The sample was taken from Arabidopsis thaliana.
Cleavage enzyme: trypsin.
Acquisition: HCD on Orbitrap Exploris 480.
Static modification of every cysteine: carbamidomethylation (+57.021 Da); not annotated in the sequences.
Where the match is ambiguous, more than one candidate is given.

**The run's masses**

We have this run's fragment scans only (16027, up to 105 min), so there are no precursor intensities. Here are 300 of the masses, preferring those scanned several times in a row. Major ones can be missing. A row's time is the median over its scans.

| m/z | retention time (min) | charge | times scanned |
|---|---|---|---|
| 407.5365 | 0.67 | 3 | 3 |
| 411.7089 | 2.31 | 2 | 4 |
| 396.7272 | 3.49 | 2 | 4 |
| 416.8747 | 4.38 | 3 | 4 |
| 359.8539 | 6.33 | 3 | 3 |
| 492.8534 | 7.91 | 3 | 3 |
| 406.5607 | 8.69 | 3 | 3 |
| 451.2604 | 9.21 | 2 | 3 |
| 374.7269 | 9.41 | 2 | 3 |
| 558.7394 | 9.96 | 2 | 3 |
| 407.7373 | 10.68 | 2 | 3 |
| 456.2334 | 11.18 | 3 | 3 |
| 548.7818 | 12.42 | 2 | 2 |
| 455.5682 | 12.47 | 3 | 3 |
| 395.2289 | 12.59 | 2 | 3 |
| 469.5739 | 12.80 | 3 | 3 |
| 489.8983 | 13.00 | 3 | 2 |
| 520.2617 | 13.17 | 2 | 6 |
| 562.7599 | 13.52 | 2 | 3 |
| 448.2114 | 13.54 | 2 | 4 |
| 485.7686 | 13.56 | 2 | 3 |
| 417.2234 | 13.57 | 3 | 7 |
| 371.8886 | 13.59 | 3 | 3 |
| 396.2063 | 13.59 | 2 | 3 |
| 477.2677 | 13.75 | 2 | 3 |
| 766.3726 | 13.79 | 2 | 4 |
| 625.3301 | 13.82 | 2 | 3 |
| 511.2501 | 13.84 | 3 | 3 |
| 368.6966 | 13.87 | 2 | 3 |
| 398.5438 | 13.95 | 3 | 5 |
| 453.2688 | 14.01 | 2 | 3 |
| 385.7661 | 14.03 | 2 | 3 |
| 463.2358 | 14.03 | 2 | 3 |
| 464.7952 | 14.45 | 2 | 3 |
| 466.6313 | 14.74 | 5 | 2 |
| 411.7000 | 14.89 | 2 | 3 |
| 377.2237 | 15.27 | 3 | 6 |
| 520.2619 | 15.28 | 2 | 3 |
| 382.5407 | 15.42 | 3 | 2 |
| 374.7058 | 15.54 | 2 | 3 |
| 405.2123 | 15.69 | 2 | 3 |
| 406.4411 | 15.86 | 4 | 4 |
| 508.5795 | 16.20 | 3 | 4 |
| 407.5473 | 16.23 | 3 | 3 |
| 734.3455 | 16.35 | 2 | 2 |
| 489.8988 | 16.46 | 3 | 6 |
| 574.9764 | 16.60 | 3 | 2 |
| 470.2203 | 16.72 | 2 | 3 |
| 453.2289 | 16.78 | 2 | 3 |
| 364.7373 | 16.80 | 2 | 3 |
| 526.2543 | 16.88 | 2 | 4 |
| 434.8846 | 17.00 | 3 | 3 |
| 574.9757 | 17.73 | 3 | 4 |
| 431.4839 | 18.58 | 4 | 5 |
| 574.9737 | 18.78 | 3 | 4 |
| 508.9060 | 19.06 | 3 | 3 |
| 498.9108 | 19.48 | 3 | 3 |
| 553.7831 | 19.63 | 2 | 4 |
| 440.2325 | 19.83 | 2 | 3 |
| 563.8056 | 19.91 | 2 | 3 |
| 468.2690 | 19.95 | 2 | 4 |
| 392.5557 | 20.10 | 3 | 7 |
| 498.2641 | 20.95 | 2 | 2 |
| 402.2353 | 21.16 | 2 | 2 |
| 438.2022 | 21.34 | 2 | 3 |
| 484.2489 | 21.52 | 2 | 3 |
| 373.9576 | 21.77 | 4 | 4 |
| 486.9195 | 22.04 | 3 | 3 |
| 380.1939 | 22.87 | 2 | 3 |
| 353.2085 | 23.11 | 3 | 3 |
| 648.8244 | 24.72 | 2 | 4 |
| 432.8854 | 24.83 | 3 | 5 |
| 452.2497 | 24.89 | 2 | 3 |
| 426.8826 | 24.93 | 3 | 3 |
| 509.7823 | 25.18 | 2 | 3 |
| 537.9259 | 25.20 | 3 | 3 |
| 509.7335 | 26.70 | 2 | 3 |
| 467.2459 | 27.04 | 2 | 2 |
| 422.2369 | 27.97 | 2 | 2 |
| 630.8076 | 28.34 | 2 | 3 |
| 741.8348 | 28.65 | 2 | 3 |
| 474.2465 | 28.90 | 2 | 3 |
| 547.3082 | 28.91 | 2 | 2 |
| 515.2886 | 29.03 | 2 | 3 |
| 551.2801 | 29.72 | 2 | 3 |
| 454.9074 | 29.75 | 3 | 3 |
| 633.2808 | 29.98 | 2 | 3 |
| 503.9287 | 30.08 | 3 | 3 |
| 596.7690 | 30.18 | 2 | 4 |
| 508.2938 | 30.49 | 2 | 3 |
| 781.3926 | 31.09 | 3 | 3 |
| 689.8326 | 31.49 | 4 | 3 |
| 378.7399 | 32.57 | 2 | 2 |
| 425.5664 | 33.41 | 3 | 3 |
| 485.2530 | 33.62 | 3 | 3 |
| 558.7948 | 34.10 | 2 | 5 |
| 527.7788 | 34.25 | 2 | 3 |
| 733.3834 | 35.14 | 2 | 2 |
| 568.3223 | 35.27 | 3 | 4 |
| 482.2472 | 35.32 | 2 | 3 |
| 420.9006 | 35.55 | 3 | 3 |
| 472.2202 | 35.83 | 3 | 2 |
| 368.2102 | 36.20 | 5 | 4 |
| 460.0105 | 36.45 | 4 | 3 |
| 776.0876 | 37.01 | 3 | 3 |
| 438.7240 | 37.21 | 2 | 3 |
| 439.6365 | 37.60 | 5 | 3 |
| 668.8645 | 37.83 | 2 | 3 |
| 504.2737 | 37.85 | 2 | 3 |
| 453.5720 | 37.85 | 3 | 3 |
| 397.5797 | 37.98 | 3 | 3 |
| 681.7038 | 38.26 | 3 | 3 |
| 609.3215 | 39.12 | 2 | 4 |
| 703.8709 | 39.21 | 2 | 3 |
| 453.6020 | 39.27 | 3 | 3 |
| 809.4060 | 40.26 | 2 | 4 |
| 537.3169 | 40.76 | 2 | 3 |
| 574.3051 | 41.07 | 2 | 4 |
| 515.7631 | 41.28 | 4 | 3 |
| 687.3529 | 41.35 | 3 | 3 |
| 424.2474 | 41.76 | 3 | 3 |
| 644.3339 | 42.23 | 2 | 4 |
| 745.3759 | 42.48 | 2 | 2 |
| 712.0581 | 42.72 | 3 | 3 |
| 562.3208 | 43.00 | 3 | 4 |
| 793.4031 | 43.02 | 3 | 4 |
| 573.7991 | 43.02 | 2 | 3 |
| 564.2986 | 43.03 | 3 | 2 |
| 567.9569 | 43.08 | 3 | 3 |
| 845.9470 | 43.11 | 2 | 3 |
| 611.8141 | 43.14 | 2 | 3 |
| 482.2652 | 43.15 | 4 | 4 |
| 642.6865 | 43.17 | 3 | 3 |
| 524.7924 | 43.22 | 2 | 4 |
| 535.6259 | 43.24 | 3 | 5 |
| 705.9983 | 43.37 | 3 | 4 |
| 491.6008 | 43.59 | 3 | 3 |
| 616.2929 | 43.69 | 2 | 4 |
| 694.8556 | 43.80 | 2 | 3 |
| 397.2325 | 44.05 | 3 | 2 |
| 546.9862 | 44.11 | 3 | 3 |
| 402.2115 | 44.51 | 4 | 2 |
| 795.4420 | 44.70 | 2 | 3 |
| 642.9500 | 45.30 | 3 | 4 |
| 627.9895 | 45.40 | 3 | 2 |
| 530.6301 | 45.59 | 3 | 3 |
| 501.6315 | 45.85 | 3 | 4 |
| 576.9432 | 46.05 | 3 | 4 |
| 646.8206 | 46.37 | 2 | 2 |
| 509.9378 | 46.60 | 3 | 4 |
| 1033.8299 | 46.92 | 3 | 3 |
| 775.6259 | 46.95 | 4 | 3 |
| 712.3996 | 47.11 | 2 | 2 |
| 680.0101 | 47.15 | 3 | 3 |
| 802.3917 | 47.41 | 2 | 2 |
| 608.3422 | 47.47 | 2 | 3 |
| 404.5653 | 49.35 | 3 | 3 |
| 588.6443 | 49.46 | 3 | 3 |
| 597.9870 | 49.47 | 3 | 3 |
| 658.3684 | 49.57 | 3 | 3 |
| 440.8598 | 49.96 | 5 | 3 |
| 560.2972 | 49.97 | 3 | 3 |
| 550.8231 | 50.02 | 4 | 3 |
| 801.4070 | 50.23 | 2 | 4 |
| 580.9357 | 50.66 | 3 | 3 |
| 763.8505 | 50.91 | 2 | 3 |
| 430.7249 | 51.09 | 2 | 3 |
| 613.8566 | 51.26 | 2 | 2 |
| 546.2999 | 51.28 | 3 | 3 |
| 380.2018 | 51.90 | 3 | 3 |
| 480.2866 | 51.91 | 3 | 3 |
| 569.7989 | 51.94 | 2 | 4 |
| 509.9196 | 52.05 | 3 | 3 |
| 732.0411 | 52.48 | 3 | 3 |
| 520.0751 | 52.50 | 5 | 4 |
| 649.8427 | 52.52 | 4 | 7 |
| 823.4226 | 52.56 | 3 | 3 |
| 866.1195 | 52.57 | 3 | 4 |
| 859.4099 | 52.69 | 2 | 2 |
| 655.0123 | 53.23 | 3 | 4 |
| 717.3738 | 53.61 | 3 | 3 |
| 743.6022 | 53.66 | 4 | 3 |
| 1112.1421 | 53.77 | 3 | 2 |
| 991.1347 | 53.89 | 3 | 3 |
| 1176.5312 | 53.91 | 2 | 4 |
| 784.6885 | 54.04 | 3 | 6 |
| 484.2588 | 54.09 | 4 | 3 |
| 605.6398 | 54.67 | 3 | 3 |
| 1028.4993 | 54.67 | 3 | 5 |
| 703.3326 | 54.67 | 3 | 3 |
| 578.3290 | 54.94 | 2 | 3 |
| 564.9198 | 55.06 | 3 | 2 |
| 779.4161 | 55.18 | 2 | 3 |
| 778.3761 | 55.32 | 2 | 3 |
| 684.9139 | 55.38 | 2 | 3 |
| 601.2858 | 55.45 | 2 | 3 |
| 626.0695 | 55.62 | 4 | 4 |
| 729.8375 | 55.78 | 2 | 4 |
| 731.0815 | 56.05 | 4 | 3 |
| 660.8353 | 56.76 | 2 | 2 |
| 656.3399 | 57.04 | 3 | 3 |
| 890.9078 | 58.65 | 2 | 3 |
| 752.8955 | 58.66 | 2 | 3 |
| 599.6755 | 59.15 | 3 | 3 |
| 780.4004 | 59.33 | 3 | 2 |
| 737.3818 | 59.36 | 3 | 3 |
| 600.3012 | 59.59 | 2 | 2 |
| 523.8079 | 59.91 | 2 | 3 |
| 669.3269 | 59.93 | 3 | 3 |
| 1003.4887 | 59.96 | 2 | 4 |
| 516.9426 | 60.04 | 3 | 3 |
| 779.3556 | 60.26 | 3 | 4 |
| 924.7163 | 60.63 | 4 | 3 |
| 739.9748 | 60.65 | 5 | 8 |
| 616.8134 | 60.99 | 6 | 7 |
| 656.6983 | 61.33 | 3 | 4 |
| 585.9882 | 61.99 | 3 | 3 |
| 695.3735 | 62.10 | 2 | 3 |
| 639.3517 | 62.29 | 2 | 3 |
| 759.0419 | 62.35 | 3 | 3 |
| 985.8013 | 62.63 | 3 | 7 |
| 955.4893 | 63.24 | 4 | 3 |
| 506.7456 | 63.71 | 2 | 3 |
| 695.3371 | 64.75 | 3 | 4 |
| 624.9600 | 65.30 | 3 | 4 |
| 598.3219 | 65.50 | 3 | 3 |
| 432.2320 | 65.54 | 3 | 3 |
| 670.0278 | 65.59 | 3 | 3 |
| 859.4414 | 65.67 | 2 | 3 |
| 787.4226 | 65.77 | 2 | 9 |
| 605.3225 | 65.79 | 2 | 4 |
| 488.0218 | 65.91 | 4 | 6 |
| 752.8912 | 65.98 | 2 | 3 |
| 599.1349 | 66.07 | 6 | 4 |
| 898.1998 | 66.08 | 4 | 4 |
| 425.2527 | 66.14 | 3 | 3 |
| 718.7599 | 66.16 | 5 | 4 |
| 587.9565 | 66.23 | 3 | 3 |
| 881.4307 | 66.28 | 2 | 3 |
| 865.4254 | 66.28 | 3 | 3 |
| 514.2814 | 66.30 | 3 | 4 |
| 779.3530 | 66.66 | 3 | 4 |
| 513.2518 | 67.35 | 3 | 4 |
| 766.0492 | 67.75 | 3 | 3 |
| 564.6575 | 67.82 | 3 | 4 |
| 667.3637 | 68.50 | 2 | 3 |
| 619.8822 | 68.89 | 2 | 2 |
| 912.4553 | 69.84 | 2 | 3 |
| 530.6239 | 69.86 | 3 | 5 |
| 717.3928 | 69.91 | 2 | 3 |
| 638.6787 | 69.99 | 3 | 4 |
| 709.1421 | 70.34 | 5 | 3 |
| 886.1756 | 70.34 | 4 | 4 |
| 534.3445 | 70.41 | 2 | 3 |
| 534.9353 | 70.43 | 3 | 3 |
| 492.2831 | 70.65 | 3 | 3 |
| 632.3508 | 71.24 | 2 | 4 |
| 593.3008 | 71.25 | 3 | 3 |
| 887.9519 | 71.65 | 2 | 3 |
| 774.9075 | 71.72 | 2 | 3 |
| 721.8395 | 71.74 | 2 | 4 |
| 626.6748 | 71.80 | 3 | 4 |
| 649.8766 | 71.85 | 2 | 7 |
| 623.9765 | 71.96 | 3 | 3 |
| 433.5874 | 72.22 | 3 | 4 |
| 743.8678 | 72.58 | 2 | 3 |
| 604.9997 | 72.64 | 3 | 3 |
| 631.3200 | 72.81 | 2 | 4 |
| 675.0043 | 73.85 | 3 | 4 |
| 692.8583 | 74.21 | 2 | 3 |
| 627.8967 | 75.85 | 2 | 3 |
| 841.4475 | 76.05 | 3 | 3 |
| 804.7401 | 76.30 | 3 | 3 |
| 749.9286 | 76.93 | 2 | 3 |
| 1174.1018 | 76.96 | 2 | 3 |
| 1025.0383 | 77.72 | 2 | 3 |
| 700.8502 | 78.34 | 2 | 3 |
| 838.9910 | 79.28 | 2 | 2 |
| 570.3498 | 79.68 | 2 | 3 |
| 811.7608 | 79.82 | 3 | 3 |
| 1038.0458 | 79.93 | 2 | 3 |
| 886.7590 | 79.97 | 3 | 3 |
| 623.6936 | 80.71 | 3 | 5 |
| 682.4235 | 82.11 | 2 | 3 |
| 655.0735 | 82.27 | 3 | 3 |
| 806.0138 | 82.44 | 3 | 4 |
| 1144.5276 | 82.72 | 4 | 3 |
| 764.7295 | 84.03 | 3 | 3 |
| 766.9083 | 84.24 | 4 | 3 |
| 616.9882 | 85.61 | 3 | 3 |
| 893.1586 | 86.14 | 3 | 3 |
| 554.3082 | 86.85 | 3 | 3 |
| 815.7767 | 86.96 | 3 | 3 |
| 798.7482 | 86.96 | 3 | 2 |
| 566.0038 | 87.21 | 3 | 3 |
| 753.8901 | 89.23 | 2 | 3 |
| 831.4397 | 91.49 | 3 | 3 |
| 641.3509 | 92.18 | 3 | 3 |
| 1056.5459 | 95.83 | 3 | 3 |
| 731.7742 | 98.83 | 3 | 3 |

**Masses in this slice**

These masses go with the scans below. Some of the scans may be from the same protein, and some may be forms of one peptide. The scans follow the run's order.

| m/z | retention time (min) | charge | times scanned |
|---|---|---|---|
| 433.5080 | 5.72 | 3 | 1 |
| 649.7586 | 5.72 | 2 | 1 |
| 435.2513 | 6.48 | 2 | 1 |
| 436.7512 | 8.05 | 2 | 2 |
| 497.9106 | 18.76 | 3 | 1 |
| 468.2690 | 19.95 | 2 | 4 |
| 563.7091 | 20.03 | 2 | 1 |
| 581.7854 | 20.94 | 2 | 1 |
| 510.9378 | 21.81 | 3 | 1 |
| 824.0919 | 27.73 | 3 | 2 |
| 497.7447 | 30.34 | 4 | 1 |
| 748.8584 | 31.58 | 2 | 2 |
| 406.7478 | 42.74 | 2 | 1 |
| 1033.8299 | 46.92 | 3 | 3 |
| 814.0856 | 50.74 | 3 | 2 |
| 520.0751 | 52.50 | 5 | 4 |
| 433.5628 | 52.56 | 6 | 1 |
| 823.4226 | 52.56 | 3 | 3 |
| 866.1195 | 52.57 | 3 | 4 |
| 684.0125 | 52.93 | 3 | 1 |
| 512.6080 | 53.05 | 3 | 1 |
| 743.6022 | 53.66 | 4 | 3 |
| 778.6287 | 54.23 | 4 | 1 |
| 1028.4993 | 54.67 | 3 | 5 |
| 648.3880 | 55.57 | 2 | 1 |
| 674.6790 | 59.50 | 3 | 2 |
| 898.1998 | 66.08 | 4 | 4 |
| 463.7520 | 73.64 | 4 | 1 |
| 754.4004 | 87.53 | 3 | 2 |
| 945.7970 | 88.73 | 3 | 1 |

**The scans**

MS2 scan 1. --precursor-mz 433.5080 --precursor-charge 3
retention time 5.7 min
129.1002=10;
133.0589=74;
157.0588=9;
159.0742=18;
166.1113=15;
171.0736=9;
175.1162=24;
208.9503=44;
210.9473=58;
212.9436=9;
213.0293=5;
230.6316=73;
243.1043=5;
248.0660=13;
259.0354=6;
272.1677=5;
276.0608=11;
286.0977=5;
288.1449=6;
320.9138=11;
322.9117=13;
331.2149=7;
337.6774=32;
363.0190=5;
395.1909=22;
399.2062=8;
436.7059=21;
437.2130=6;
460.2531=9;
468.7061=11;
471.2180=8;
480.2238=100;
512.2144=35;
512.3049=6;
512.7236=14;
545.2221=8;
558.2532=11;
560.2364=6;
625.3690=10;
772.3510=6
Possible identities:
1. DCSM[+15.9949]DVDERR 0.99
Matched peaks: {"y2²⁺": 166.11, "y1": 175.12, "y3²⁺": 230.63, "a2": 248.07, "b2": 276.06, "y4²⁺": 288.14, "y2": 331.21, "y5²⁺": 337.68, "y6²⁺": 395.19, "y7-CH4SO²⁺": 436.71, "y3": 460.25, "y7²⁺": 468.71, "y4-NH3": 558.25, "y6-NH3": 772.35}

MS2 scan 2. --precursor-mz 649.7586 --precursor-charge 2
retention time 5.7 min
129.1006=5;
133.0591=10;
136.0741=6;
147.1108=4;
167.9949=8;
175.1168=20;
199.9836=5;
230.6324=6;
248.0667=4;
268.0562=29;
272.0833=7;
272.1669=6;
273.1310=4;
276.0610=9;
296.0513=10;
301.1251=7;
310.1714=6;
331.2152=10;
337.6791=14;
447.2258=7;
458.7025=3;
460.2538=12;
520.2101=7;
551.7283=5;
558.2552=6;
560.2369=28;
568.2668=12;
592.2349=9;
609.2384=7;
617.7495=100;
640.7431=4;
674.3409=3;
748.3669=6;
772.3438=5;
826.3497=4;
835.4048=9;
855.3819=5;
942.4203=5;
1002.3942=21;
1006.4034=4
The same neutral mass as scan 1, in a different charge state and at about the same time. The peaks in common include that scan's b2, y1, y2, y3 and y5²⁺.
Possible identities:
1. DCSM[+15.9949]DVDERR 0.99
Matched peaks: {"y1": 175.12, "a2": 248.07, "b2": 276.06, "y2": 331.22, "y5²⁺": 337.68, "y3": 460.25, "y4-NH3": 558.26, "y9-CH4SO²⁺": 560.24, "y9²⁺": 592.23, "prec-CH4SO²⁺": 617.75, "prec-H2O²⁺": 640.74, "y5": 674.34, "y6-NH3": 772.34, "y8-NH3": 1006.40}

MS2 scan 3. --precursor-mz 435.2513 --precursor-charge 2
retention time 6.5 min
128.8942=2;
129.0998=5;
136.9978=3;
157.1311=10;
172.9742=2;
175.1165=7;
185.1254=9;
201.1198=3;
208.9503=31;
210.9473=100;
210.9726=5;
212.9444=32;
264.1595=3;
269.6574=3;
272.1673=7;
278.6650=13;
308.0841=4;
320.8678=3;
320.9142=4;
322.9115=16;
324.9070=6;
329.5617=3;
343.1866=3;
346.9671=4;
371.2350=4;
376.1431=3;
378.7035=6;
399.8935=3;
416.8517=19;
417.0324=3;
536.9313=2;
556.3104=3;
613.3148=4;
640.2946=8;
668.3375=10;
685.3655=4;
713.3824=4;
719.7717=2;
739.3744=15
Possible identities:
1. LAEQRPR 0.98
Matched peaks: {"a2": 157.13, "y1": 175.12, "b2": 185.13, "y2": 272.17, "y4²⁺": 278.67, "y5²⁺": 343.19, "y6²⁺": 378.70, "y5-NH3": 668.34, "y5": 685.37, "y6-NH3": 739.37}

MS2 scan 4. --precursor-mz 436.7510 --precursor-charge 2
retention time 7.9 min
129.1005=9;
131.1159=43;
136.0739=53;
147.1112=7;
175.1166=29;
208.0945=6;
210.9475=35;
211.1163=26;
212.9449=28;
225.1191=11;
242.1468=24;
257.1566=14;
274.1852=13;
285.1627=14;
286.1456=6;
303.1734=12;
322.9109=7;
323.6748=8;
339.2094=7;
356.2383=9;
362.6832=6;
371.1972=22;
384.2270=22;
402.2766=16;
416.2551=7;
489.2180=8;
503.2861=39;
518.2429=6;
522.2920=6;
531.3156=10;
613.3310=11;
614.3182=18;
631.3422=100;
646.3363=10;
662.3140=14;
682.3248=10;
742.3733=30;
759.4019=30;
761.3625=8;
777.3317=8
Possible identities:
1. IQQSLQR 0.99
Matched peaks: {"y1": 175.12, "b2-NH3": 225.12, "b2": 242.15, "y2-H2O": 285.16, "y2-NH3": 286.15, "y2": 303.17, "y6-H2O²⁺": 371.20, "y3": 416.26, "y4": 503.29, "y5-H2O": 613.33, "y5-NH3": 614.32, "y5": 631.34, "y6-NH3": 742.37, "y6": 759.40}

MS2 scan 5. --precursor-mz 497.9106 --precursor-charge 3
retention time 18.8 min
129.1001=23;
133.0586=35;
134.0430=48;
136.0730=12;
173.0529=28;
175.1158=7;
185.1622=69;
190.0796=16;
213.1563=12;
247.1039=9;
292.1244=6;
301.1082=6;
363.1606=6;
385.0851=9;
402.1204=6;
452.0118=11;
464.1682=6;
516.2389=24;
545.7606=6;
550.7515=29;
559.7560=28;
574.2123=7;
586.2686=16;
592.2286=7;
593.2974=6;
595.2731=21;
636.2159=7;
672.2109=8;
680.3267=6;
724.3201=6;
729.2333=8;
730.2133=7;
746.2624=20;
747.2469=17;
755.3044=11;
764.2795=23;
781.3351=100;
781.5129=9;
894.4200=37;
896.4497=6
Possible identities:
1. RYVSSATEHSAIGN 0.99
Matched peaks: {"y1": 133.06, "imm Y": 136.07, "y2-NH3": 173.05, "y2": 190.08, "b9²⁺": 516.24, "b10-H2O²⁺": 550.75, "b10²⁺": 559.76, "b11-H2O²⁺": 586.27, "b5": 593.30, "b11²⁺": 595.27, "b13²⁺": 680.33, "b8": 894.42}

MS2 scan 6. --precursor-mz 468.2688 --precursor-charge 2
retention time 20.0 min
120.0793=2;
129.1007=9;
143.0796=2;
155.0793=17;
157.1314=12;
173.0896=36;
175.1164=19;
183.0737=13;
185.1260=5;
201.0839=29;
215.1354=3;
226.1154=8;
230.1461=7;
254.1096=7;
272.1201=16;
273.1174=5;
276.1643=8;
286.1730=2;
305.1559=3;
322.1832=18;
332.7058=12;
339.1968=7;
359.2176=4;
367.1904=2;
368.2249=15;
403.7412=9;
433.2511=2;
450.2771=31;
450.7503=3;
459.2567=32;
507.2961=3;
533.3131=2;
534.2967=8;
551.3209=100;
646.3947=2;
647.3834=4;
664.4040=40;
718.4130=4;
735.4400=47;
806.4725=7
Possible identities:
1. EAALTKFR 0.99
Matched peaks: {"imm F": 120.08, "internal-AA": 143.08, "internal-AL-CO": 157.13, "a2": 173.09, "y1": 175.12, "b2-H2O": 183.07, "internal-AL": 185.13, "b2": 201.08, "internal-LT": 215.14, "internal-TK": 230.15, "b3-H2O": 254.11, "b3": 272.12, "y4²⁺": 276.16, "internal-ALT": 286.17, "y2-NH3": 305.16, "y2": 322.18, "y5²⁺": 332.71, "y6-H2O²⁺": 359.22, "b4-H2O": 367.19, "y6²⁺": 368.22, "y7²⁺": 403.74, "y3-NH3": 433.25, "y3": 450.28, "prec-H2O²⁺": 459.26, "y4-H2O": 533.31, "y4-NH3": 534.30, "y4": 551.32, "y5-H2O": 646.39, "y5-NH3": 647.38, "y5": 664.40, "y6-NH3": 718.41, "y6": 735.44, "y7": 806.47}

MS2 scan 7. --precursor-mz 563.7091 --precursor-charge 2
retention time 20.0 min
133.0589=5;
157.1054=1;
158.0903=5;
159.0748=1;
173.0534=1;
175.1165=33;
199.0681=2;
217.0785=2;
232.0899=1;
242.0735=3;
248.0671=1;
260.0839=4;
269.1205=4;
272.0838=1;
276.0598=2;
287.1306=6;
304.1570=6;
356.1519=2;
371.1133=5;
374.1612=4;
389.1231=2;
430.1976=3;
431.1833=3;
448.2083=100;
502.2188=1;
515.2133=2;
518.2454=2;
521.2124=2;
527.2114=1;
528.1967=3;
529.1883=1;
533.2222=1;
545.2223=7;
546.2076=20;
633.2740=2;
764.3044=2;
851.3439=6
Possible identities:
1. DCSMDVDER 0.99
Matched peaks: {"y1-H2O": 157.11, "y1-NH3": 158.09, "y1": 175.12, "a2": 248.07, "b2": 276.06, "y2-NH3": 287.13, "y2": 304.16, "y4": 518.25, "y5": 633.27, "y7": 851.34}

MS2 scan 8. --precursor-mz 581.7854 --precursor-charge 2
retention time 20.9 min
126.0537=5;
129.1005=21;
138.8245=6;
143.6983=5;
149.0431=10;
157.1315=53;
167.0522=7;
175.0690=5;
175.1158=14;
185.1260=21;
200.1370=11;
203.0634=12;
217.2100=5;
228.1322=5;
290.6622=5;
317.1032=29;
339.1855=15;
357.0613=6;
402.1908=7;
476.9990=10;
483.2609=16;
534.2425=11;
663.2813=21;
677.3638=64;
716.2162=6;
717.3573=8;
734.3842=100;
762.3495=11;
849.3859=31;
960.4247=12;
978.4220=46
Possible identities:
1. AIESVEETER 0.99
Matched peaks: {"a2": 157.13, "y1": 175.12, "b2": 185.13, "y4": 534.24, "y5": 663.28, "y6": 762.35, "y7": 849.39, "y8": 978.42}
Further peaks fit a co-eluting peptide: SDNIGPPPPNR/2 at m/z 582.29, with b2 203.06, b3 317.10, y4 483.26, y6 677.36, y7 734.38

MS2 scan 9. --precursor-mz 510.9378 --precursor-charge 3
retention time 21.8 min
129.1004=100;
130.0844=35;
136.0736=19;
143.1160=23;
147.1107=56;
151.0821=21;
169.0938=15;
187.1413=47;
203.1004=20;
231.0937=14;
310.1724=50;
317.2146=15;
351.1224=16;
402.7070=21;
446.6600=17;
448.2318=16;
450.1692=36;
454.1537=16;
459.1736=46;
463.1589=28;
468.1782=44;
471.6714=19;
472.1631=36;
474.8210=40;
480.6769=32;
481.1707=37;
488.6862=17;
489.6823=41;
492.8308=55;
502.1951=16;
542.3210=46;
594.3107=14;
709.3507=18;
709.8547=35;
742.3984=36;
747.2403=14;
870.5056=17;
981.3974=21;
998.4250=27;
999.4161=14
Possible identities:
1. LTETDTKAEPQGIK 0.99
Matched peaks: {"y1-H2O": 129.10, "y1-NH3": 130.08, "y1": 147.11, "a2": 187.14, "y3": 317.21, "y5": 542.32, "y11²⁺": 594.31, "y13²⁺": 709.35, "y7": 742.40}

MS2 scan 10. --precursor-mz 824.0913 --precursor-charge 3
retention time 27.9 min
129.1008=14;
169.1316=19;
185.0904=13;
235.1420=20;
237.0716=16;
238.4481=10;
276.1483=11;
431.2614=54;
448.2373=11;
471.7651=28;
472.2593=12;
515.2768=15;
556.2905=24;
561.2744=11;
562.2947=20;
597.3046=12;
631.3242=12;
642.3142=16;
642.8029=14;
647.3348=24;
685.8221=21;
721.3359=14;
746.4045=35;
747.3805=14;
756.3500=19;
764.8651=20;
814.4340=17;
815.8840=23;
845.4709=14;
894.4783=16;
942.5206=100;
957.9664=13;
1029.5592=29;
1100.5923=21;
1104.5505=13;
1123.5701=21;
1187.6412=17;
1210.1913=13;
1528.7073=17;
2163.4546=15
Possible identities:
1. YVHRPLQTQCSASPVVTDQRK 0.99
Matched peaks: {"y1-H2O": 129.10, "internal-SP": 185.09, "a2": 235.14, "y3": 431.26, "y8²⁺": 471.77, "y9²⁺": 515.28, "b4": 556.29, "b9²⁺": 562.29, "b10²⁺": 642.31, "y5": 647.33, "b11²⁺": 685.82, "b12²⁺": 721.34, "y6": 746.40, "b13-NH3²⁺": 756.35, "b13²⁺": 764.87, "y7": 845.47, "b7": 894.48, "y8": 942.52, "y17²⁺": 957.97, "y9": 1029.56, "y10": 1100.59, "y19²⁺": 1104.55, "b9": 1123.57, "b13": 1528.71}

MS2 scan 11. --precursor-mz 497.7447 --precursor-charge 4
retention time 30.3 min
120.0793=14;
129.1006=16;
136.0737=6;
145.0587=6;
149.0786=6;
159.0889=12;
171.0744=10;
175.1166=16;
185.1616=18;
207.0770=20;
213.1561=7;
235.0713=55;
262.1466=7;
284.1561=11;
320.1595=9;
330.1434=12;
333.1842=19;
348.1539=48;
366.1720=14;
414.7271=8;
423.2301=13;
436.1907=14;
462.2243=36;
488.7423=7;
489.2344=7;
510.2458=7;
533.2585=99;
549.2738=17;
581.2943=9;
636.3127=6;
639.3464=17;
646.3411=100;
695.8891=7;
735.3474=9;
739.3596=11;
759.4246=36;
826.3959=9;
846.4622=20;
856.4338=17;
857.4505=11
Possible identities:
1. QSSGDRPSLHPSSASAFTR 0.90
Matched peaks: {"imm F": 120.08, "y1": 175.12, "y3": 423.23, "y9²⁺": 462.22, "b10²⁺": 533.26, "y5": 581.29, "y7": 739.36, "y8": 826.40}

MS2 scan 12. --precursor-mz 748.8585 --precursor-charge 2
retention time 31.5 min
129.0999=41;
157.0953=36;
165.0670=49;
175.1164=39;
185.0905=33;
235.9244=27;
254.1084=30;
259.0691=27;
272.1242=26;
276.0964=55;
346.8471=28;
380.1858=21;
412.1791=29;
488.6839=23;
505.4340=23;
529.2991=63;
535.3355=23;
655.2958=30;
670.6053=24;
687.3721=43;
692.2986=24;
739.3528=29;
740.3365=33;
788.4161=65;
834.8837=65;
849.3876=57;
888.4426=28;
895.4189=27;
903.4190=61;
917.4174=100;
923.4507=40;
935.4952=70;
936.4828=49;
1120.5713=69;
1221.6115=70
Possible identities:
1. M[+15.9949]QTGQFTSAPSAVR 0.99
Matched peaks: {"y1": 175.12, "b2-NH3": 259.07, "b2": 276.10, "y5": 529.30, "y7": 687.37, "prec-NH3²⁺": 740.34, "y8": 788.42, "y9": 935.50, "y11": 1120.57, "y12": 1221.61}

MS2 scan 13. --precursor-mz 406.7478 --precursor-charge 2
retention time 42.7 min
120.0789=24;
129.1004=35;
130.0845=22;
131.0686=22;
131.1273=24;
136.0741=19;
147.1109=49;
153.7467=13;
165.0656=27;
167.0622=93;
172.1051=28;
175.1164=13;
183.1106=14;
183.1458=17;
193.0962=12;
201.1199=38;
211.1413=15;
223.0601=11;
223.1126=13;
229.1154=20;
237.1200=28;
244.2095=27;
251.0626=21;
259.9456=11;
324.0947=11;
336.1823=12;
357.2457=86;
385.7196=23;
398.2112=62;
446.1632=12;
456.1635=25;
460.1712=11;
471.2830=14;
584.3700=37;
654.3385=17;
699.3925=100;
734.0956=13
Possible identities:
1. IDLNPIK 0.70
Matched peaks: {"y1-H2O": 129.10, "y1-NH3": 130.08, "y1": 147.11, "a2": 201.12, "b2": 229.12, "y3": 357.25, "y4": 471.28, "y5": 584.37, "y6": 699.39}

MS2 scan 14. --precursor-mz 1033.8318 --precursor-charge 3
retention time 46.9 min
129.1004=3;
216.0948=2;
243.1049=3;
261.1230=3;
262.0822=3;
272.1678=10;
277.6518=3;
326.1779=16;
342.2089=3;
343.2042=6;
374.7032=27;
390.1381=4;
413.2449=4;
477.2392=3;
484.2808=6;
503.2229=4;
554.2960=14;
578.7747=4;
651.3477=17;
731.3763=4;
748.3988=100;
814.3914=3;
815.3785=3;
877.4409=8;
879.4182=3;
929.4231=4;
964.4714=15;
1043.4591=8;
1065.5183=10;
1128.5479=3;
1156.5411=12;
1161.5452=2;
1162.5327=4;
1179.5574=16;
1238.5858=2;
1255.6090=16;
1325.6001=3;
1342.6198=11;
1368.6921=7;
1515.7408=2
Possible identities:
1. KNVAASQDDNIVLM[+15.9949]NQYNTSEPPPNAPR 0.99
Matched peaks: {"internal-SQ": 216.09, "internal-NQ": 243.10, "internal-LM[+15.9949]": 261.12, "internal-M[+15.9949]N": 262.08, "y2": 272.17, "y5²⁺": 277.65, "y6²⁺": 326.18, "b3": 342.21, "y3": 343.20, "y7²⁺": 374.70, "internal-M[+15.9949]NQ": 390.14, "b4": 413.24, "internal-PPPNA": 477.24, "b5": 484.28, "internal-LM[+15.9949]NQ": 503.22, "y5": 554.30, "b11²⁺": 578.77, "y6": 651.35, "y7-NH3": 731.38, "y7": 748.40, "b8": 814.39, "y8": 877.44, "b16²⁺": 879.42, "b9": 929.42, "y9": 964.47, "b10": 1043.46, "y10": 1065.52, "a11": 1128.55, "b11": 1156.54, "y11-H2O": 1161.55, "y11-NH3": 1162.53, "y11": 1179.56, "b12-NH3": 1238.59, "b12": 1255.61, "y12-NH3": 1325.60, "y12": 1342.62, "b13": 1368.69}

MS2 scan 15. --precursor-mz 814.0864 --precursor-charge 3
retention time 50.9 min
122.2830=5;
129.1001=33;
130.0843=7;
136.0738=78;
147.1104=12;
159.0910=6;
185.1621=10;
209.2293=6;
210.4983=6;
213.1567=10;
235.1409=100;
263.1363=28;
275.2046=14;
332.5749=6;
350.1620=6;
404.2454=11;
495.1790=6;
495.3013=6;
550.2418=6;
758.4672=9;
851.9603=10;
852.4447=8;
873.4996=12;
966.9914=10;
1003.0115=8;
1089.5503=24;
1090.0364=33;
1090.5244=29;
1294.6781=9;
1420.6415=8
Possible identities:
1. YVSSATEHSAIGNHIDQLIEKK 0.90
Matched peaks: {"y1-H2O": 129.10, "y1-NH3": 130.08, "imm Y": 136.07, "y1": 147.11, "a2": 235.14, "b2": 263.14, "y2": 275.20, "y3": 404.25, "y6": 758.47, "y15²⁺": 851.96, "y7": 873.50, "y17²⁺": 966.99, "y20²⁺": 1089.55}

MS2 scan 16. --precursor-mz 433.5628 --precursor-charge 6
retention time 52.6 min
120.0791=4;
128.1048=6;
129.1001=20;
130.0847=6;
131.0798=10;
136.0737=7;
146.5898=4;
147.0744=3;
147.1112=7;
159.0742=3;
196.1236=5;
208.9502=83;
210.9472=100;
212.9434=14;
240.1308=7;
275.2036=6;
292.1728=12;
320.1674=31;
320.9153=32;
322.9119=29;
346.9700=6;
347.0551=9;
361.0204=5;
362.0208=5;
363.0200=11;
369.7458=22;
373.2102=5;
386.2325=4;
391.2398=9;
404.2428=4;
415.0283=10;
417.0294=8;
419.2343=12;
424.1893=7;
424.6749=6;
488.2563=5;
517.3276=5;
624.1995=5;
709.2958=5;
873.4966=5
Compared with scan 15, this peptide measures about 156.10 Da heavier. Recurring here: that scan's y1, y2, y3 and y7. Shifted by that mass: scan 15's b2 to 419.23 (b3 here).
Possible identities:
1. RYVSSATEHSAIGNHIDQLIEKK 0.90
Matched peaks: {"y1-H2O": 129.10, "y1-NH3": 130.08, "imm Y": 136.07, "y1": 147.11, "y2": 275.20, "a2": 292.17, "b2": 320.17, "y3-H2O": 386.23, "a3": 391.24, "y3": 404.24, "b3": 419.23, "b4-H2O": 488.26, "y4": 517.33, "y7": 873.50}

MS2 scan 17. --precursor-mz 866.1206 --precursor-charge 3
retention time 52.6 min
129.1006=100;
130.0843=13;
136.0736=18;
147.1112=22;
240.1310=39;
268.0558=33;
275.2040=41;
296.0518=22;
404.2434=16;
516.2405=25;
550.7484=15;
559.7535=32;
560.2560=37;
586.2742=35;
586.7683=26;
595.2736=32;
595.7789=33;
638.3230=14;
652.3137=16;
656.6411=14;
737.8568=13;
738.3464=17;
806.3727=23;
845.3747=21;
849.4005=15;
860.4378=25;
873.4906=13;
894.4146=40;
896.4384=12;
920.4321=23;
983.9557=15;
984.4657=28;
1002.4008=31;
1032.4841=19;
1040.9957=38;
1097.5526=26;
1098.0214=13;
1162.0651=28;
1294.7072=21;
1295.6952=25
The same neutral mass as scan 16, at another charge and at about the same time. Recurring here: that scan's y1, y2, y3 and y7.
Possible identities:
1. RYVSSATEHSAIGNHIDQLIEKK 0.90
Matched peaks: {"y1-H2O": 129.10, "y1-NH3": 130.08, "imm Y": 136.07, "y1": 147.11, "y2": 275.20, "y3": 404.24, "b9²⁺": 516.24, "b10-H2O²⁺": 550.75, "b10²⁺": 559.75, "b10²⁺ M+1": 560.26, "b11-H2O²⁺": 586.27, "b11²⁺": 595.27, "b11²⁺ M+1": 595.78, "prec-NH3³⁺": 860.44, "y7": 873.49, "b8": 894.41, "b18²⁺": 983.96, "b18²⁺ M+1": 984.47}

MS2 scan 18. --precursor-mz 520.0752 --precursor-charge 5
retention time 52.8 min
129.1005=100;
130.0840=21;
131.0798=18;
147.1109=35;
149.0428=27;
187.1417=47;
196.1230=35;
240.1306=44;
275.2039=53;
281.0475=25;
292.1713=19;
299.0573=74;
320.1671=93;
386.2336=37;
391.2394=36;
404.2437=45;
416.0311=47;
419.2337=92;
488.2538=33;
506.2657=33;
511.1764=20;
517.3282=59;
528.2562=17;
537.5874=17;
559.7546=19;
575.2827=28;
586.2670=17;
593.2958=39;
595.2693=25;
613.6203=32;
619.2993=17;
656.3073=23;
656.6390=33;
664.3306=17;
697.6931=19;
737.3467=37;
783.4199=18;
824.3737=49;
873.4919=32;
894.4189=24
Same neutral mass as scan 17, at another charge and at about the same time. The peaks in common include scan 17's b8, b10²⁺, b11²⁺, y1, y2, y3 and y7.
Possible identities:
1. RYVSSATEHSAIGNHIDQLIEKK 0.99
Matched peaks: {"y1-H2O": 129.10, "y1-NH3": 130.08, "y1": 147.11, "y2": 275.20, "a2": 292.17, "b2": 320.17, "y3-H2O": 386.23, "a3": 391.24, "y3": 404.24, "b3": 419.23, "b4-H2O": 488.25, "b4": 506.27, "y4": 517.33, "b15³⁺": 537.59, "b10²⁺": 559.75, "b16³⁺": 575.28, "b11-H2O²⁺": 586.27, "b5": 593.30, "b11²⁺": 595.27, "b17³⁺": 613.62, "b18³⁺": 656.31, "b18³⁺ M+1": 656.64, "b6": 664.33, "y19³⁺": 697.69, "b14²⁺": 737.35, "y14²⁺": 783.42, "y7": 873.49, "b8": 894.42}

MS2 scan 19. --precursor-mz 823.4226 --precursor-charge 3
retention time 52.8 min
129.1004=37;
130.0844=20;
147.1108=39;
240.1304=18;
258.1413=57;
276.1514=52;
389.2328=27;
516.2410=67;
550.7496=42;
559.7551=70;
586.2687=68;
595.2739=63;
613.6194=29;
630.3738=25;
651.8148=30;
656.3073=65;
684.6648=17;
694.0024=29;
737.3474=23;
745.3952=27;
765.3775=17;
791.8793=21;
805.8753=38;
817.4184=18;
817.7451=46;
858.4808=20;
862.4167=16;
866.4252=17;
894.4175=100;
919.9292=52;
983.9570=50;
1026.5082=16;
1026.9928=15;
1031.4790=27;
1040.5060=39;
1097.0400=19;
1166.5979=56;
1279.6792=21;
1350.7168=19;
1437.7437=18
Against scan 16, the neutral mass is about 128.09 Da lighter. The peaks in common include scan 16's y1. Shifted by that mass: that scan's y3 to 276.15 (y2 here), y4 to 389.23 (y3 here), y7 to 745.40 (y6 here).
Possible identities:
1. RYVSSATEHSAIGNHIDQLIEK 0.99
Matched peaks: {"y1-H2O": 129.10, "y1-NH3": 130.08, "y1": 147.11, "y2-H2O": 258.14, "y2": 276.15, "y3": 389.23, "b9²⁺": 516.24, "b10-H2O²⁺": 550.75, "b10²⁺": 559.76, "b11-H2O²⁺": 586.27, "b11²⁺": 595.27, "y5": 630.37, "b12²⁺": 651.81, "b14²⁺": 737.35, "y6": 745.40, "b7": 765.38, "b15²⁺": 805.88, "y7": 858.48, "b16²⁺": 862.42, "a8": 866.43, "b8": 894.42, "b17²⁺": 919.93, "b18²⁺": 983.96, "b9": 1031.48, "b19²⁺": 1040.51, "b20²⁺": 1097.04, "y10": 1166.60, "y11": 1279.68, "y12": 1350.72, "y13": 1437.74}

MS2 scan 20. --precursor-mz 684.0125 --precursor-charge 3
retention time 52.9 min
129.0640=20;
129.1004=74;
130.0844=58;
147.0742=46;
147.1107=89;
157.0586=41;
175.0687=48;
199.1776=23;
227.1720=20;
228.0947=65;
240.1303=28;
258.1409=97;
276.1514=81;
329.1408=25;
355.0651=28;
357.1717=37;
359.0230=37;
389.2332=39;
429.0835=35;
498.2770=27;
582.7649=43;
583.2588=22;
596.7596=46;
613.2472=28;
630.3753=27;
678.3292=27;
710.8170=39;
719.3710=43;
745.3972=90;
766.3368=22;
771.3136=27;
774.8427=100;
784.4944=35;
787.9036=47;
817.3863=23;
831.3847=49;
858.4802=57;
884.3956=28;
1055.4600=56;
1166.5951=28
Against scan 19, the neutral mass is about 418.23 Da lighter. The peaks in common include that scan's y1, y2, y3, y5, y6, y7 and y10. Shifted by that mass, divided by the ion's charge: that scan's b9 to 613.25 (b6 here), b15²⁺ to 596.76 (b12²⁺ here), b17²⁺ to 710.82 (b14²⁺ here), b18²⁺ to 774.84 (b15²⁺ here), b19²⁺ to 831.38 (b16²⁺ here).
Possible identities:
1. SSATEHSAIGNHIDQLIEK 0.99
Matched peaks: {"y1-H2O": 129.10, "y1-NH3": 130.08, "a2": 147.07, "y1": 147.11, "b2-H2O": 157.06, "b2": 175.07, "internal-LI-CO": 199.18, "internal-LI": 227.17, "b3-H2O": 228.09, "y2-H2O": 258.14, "y2": 276.15, "b4-H2O": 329.14, "internal-IDQ": 357.17, "y3": 389.23, "y8²⁺": 498.28, "b12²⁺": 596.76, "b6": 613.25, "y5": 630.38, "prec-NH3³⁺": 678.33, "b14²⁺": 710.82, "y13²⁺": 719.37, "y6": 745.40, "b15-NH3²⁺": 766.34, "b8": 771.31, "b15²⁺": 774.84, "y14²⁺": 787.90, "b16²⁺": 831.38, "y7": 858.48, "b9": 884.40, "b11": 1055.46, "y10": 1166.60}

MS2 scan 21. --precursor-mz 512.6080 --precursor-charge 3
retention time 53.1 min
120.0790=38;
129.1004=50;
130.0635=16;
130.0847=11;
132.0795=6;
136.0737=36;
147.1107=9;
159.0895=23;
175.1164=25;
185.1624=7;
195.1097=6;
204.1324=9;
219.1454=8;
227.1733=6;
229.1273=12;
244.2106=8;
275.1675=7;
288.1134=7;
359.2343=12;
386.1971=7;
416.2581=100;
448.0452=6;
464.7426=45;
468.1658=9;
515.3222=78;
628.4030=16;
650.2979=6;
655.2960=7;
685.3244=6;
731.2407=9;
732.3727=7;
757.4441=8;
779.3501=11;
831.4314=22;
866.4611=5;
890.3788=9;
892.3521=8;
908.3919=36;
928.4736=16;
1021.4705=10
Possible identities:
1. AKGETYEEIVGLAR 0.99
Matched peaks: {"b3-H2O²⁺": 120.08, "imm Y": 136.07, "y1": 175.12, "y2-NH3": 229.13, "internal-GET": 288.11, "y3": 359.23, "b4": 386.20, "y4": 416.26, "y5": 515.32, "y6": 628.40, "b6": 650.30, "y7": 757.44, "b7": 779.35, "b8-H2O": 890.38, "b8": 908.39, "b9": 1021.47}

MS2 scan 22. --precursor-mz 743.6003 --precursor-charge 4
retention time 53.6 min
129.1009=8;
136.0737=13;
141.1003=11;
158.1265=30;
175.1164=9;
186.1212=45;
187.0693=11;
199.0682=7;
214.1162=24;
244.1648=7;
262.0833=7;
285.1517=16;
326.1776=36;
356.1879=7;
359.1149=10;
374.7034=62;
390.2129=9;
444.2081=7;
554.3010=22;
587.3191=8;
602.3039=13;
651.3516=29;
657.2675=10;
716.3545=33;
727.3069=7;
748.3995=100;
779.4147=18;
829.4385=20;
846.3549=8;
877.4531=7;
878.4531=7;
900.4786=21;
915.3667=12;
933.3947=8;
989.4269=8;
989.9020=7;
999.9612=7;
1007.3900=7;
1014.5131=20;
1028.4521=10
Relative to scan 14, this peptide measures about 128.10 Da lighter. Shared peaks include that scan's y5, y6, y6²⁺, y7 and y7²⁺. Shifted by that mass: scan 14's b4 to 285.15 (b3 here), b5 to 356.19 (b4 here), b10 to 915.37 (b9 here), b11 to 1028.45 (b10 here).
Possible identities:
1. NVAASQDDNIVLM[+15.9949]NQYNTSEPPPNAPR 0.90
Matched peaks: {"imm Y": 136.07, "y1": 175.12, "a2": 186.12, "b2": 214.12, "internal-M[+15.9949]N": 262.08, "b3": 285.15, "y6²⁺": 326.18, "b4": 356.19, "internal-QDD": 359.11, "y7²⁺": 374.70, "y5": 554.30, "y6": 651.35, "y7": 748.40, "b9": 915.37, "b10": 1028.45}

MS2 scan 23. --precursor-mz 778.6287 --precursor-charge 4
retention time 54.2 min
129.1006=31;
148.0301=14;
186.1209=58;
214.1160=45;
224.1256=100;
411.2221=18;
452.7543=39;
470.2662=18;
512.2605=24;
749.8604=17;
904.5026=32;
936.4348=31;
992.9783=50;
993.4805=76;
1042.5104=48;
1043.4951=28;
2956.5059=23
Possible identities:
1. NVAASQDDNIVLMNQYNTSEPPPNAPRR 0.60
Matched peaks: {"a2": 186.12, "b2": 214.12, "y8²⁺": 452.75, "y13²⁺": 749.86, "y8": 904.50, "y16²⁺": 936.43, "y17²⁺": 992.98, "y17²⁺ M+1": 993.48, "y18²⁺": 1042.51}

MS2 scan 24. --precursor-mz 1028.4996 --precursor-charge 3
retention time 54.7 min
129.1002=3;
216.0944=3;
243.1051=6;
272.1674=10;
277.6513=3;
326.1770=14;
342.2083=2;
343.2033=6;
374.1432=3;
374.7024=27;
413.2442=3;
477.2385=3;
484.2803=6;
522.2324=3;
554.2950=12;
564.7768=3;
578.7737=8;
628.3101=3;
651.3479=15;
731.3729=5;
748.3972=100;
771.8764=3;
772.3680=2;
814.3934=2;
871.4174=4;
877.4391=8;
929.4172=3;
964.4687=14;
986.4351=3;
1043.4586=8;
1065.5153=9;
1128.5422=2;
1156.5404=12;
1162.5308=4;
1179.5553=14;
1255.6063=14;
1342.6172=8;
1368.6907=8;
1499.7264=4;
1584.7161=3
Relative to scan 14, the neutral mass is about 16.00 Da lighter. The peaks in common include scan 14's y6²⁺, y7, y7²⁺, y8, y9, y10, y11 and y12. Moved by the same mass, divided by the ion's charge: scan 14's b16²⁺ to 871.42.
Possible identities:
1. KNVAASQDDNIVLMNQYNTSEPPPNAPR 0.99
Matched peaks: {"internal-SQ": 216.09, "internal-NQ": 243.11, "y2": 272.17, "y5²⁺": 277.65, "y6²⁺": 326.18, "b3": 342.21, "y3": 343.20, "internal-MNQ": 374.14, "y7²⁺": 374.70, "b4": 413.24, "internal-PPPNA": 477.24, "b5": 484.28, "b10²⁺": 522.23, "y5": 554.30, "b11²⁺": 578.77, "b12²⁺": 628.31, "y6": 651.35, "y7-NH3": 731.37, "y7": 748.40, "b8": 814.39, "b16²⁺": 871.42, "y8": 877.44, "b9": 929.42, "y9": 964.47, "b10": 1043.46, "y10": 1065.52, "a11": 1128.54, "b11": 1156.54, "y11-NH3": 1162.53, "y11": 1179.56, "b12": 1255.61, "y12": 1342.62, "b13": 1368.69, "b14": 1499.73, "y14": 1584.72}

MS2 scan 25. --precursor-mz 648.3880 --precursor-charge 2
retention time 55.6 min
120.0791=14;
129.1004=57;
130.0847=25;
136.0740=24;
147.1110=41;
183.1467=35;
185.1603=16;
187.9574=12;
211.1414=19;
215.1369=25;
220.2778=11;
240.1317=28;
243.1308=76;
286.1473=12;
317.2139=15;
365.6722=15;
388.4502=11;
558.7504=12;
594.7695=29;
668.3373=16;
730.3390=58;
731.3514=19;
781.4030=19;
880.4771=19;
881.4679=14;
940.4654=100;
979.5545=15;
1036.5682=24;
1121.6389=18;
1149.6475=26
Possible identities:
1. ERPIGDLVVGLK 0.99
Matched peaks: {"y1-H2O": 129.10, "y1-NH3": 130.08, "y1": 147.11, "b2": 286.15, "y3": 317.21, "b7": 781.40, "b8": 880.48, "b10": 1036.57, "b11": 1149.65}

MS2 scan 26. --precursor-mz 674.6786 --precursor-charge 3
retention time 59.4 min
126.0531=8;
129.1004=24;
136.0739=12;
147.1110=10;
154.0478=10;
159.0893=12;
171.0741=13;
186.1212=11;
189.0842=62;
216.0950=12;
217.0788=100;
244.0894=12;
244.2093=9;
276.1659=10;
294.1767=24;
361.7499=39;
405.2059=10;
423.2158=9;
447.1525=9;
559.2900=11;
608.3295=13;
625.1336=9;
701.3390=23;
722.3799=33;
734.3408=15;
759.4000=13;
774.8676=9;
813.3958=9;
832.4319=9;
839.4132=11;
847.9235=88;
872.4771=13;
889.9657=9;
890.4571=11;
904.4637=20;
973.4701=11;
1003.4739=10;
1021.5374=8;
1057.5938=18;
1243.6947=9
Possible identities:
1. NEDGYSLSVGKIQQSLQR 0.60
Matched peaks: {"imm Y": 136.07, "a2": 216.10, "b2": 244.09, "y6": 759.40, "y7": 872.48, "y16²⁺": 889.97, "y9": 1057.59, "y11": 1243.69}

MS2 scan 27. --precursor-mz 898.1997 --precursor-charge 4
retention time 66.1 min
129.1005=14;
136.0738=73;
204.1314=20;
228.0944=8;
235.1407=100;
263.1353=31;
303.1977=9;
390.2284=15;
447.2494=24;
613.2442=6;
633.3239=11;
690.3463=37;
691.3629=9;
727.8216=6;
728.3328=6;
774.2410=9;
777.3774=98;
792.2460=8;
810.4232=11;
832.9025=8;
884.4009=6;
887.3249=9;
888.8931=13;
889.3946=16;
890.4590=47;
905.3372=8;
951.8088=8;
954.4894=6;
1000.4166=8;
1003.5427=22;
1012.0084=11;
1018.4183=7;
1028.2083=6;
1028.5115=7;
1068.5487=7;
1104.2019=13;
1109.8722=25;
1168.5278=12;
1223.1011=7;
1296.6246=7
Possible identities:
1. YVSSATEHSAIGNHIDQLIEKKNEDGYSLSVGK 0.90
Matched peaks: {"y1-H2O": 129.10, "imm Y": 136.07, "y2": 204.13, "a2": 235.14, "b2": 263.14, "y3": 303.20, "y4": 390.23, "b14²⁺": 727.82, "y14²⁺": 777.38, "y8": 810.42, "y16²⁺": 890.46, "y17²⁺": 954.49, "y18²⁺": 1012.01, "y19²⁺": 1068.55, "y31³⁺": 1109.87, "y11": 1168.53, "y12": 1296.62}

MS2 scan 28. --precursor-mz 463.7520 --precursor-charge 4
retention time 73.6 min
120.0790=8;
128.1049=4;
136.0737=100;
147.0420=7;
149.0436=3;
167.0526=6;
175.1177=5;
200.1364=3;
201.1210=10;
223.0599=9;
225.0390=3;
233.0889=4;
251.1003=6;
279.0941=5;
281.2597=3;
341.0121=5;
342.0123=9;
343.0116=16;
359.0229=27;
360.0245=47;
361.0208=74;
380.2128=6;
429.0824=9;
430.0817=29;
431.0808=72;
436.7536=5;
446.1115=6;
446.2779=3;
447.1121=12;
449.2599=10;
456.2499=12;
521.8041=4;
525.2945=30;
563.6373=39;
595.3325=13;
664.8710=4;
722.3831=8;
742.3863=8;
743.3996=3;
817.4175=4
Possible identities:
1. YDLDRFGIIFRPSPR 0.99
Matched peaks: {"imm F": 120.08, "imm Y": 136.07, "y1": 175.12, "a2": 251.10, "b2": 279.09, "y6²⁺": 380.21, "y7²⁺": 436.75, "y11³⁺": 449.26, "y4": 456.25, "y9²⁺": 521.80, "y13³⁺": 525.29, "y14³⁺": 563.64, "y10²⁺": 595.33, "y11-NH3²⁺": 664.87, "y12-NH3²⁺": 722.38, "y6-NH3": 742.39}

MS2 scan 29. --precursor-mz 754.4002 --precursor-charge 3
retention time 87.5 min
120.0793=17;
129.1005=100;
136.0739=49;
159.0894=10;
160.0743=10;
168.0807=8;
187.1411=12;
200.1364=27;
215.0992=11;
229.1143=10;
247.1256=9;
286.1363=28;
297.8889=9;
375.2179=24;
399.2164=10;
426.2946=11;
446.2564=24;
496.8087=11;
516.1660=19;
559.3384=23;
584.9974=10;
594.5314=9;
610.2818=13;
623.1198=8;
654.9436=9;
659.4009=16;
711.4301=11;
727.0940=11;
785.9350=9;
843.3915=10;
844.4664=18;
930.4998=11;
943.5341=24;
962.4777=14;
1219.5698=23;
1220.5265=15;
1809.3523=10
Possible identities:
1. TKDLGGTSTTQEVVDAVIAKLD 0.90
Matched peaks: {"y2-H2O": 229.11, "y2": 247.13, "internal-DLG": 286.14, "y3": 375.22, "internal-DAVI": 399.22, "y4": 446.26, "y5": 559.34, "b12²⁺": 610.28, "y7-H2O": 711.43, "b17-NH3²⁺": 843.39, "y8": 844.47, "y9": 943.53, "b10": 962.48, "b12": 1219.57}

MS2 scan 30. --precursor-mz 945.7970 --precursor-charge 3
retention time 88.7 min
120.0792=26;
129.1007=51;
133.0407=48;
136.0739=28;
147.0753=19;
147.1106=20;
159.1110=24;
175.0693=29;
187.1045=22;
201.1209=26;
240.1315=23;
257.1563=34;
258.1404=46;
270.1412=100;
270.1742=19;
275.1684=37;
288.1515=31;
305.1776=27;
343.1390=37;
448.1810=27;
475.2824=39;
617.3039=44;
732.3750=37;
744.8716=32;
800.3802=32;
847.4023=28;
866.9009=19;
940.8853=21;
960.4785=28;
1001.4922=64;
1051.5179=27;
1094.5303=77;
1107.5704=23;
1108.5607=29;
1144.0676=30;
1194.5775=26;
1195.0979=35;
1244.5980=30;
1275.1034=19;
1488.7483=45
Possible identities:
1. SSLCTVSVLGVDEPFHFLDQESIQK 0.99
Matched peaks: {"imm F": 120.08, "y1-H2O": 129.10, "imm C(cam)": 133.04, "a2": 147.08, "y1": 147.11, "internal-VS-CO": 159.11, "b2": 175.07, "internal-VS": 187.10, "internal-SL": 201.12, "y2-H2O": 257.16, "y2-NH3": 258.14, "b3-H2O": 270.14, "y2": 275.17, "b3": 288.15, "b4": 448.18, "y4": 475.28, "y6": 732.38, "y12²⁺": 744.87, "y13-H2O²⁺": 800.38, "y7": 847.40, "y14²⁺": 866.90, "y8": 960.48, "y17²⁺": 1001.49, "y19²⁺": 1094.53, "y9": 1107.57, "y20²⁺": 1144.07, "y21²⁺": 1194.58, "y10": 1244.60, "y12": 1488.75}

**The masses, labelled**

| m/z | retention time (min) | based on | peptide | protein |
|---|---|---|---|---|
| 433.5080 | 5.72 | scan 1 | DCSM[+15.9949]DVDERR | APRR5 |
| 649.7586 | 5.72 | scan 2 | DCSM[+15.9949]DVDERR | APRR5 |
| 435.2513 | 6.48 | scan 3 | LAEQRPR | APRR5 (or a close relative) |
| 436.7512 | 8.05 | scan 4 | IQQSLQR | APRR5 |
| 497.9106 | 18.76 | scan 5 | RYVSSATEHSAIGN | APRR5 |
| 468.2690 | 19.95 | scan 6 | EAALTKFR | APRR5 (or a close relative) |
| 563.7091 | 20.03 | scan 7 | DCSMDVDER | APRR5 |
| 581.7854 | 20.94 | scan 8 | AIESVEETER | PAP1 |
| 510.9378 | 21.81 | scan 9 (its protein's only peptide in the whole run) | LTETDTKAEPQGIK | RABE1D (rests on one peptide) |
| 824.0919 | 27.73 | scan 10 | YVHRPLQTQCSASPVVTDQRK | APRR5 |
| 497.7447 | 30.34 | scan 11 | QSSGDRPSLHPSSASAFTR | APRR5 |
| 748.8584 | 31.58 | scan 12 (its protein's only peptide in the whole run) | M[+15.9949]QTGQFTSAPSAVR | SAMC1 (rests on one peptide) |
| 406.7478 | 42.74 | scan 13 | IDLNPIK (uncertain) | PAP1 (or a close relative), if the peptide is right |
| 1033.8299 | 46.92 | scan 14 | KNVAASQDDNIVLM[+15.9949]NQYNTSEPPPNAPR | APRR5 |
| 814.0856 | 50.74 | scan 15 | YVSSATEHSAIGNHIDQLIEKK | APRR5 |
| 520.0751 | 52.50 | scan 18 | RYVSSATEHSAIGNHIDQLIEKK | APRR5 |
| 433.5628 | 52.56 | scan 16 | RYVSSATEHSAIGNHIDQLIEKK | APRR5 |
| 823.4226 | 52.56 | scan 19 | RYVSSATEHSAIGNHIDQLIEK | APRR5 |
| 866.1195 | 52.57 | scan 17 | RYVSSATEHSAIGNHIDQLIEKK | APRR5 |
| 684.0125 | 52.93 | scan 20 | SSATEHSAIGNHIDQLIEK | APRR5 |
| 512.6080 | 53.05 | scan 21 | AKGETYEEIVGLAR | PAT1 |
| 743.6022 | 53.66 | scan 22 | NVAASQDDNIVLM[+15.9949]NQYNTSEPPPNAPR | APRR5 |
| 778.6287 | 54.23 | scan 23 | NVAASQDDNIVLMNQYNTSEPPPNAPRR (uncertain) | APRR5, if the peptide is right |
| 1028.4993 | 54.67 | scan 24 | KNVAASQDDNIVLMNQYNTSEPPPNAPR | APRR5 |
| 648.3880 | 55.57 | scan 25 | ERPIGDLVVGLK | At2g45300 |
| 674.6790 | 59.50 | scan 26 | NEDGYSLSVGKIQQSLQR (uncertain) | APRR5, if the peptide is right |
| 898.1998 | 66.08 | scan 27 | YVSSATEHSAIGNHIDQLIEKKNEDGYSLSVGK | APRR5 |
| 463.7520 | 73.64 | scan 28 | YDLDRFGIIFRPSPR | At5g11770 |
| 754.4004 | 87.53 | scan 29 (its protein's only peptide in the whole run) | TKDLGGTSTTQEVVDAVIAKLD | IDH1 (rests on one peptide) |
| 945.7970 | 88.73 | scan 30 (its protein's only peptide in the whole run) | SSLCTVSVLGVDEPFHFLDQESIQK | PAF2 (rests on one peptide) |

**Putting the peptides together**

- Scans 1, 2, 3, 4, 5, 6, 7, 10, 11, 14, 15, 16, 17, 18, 19, 20, 22, 24 and 27: 15 peptides of Two-component response regulator-like APRR5 (APRR5, Q6LA42). These scans cover residues 307-373, 460-517 and 537-543 of its 558 residues. 2 of the peptides could also come from a close relative. Scans 23 and 26 may belong here too.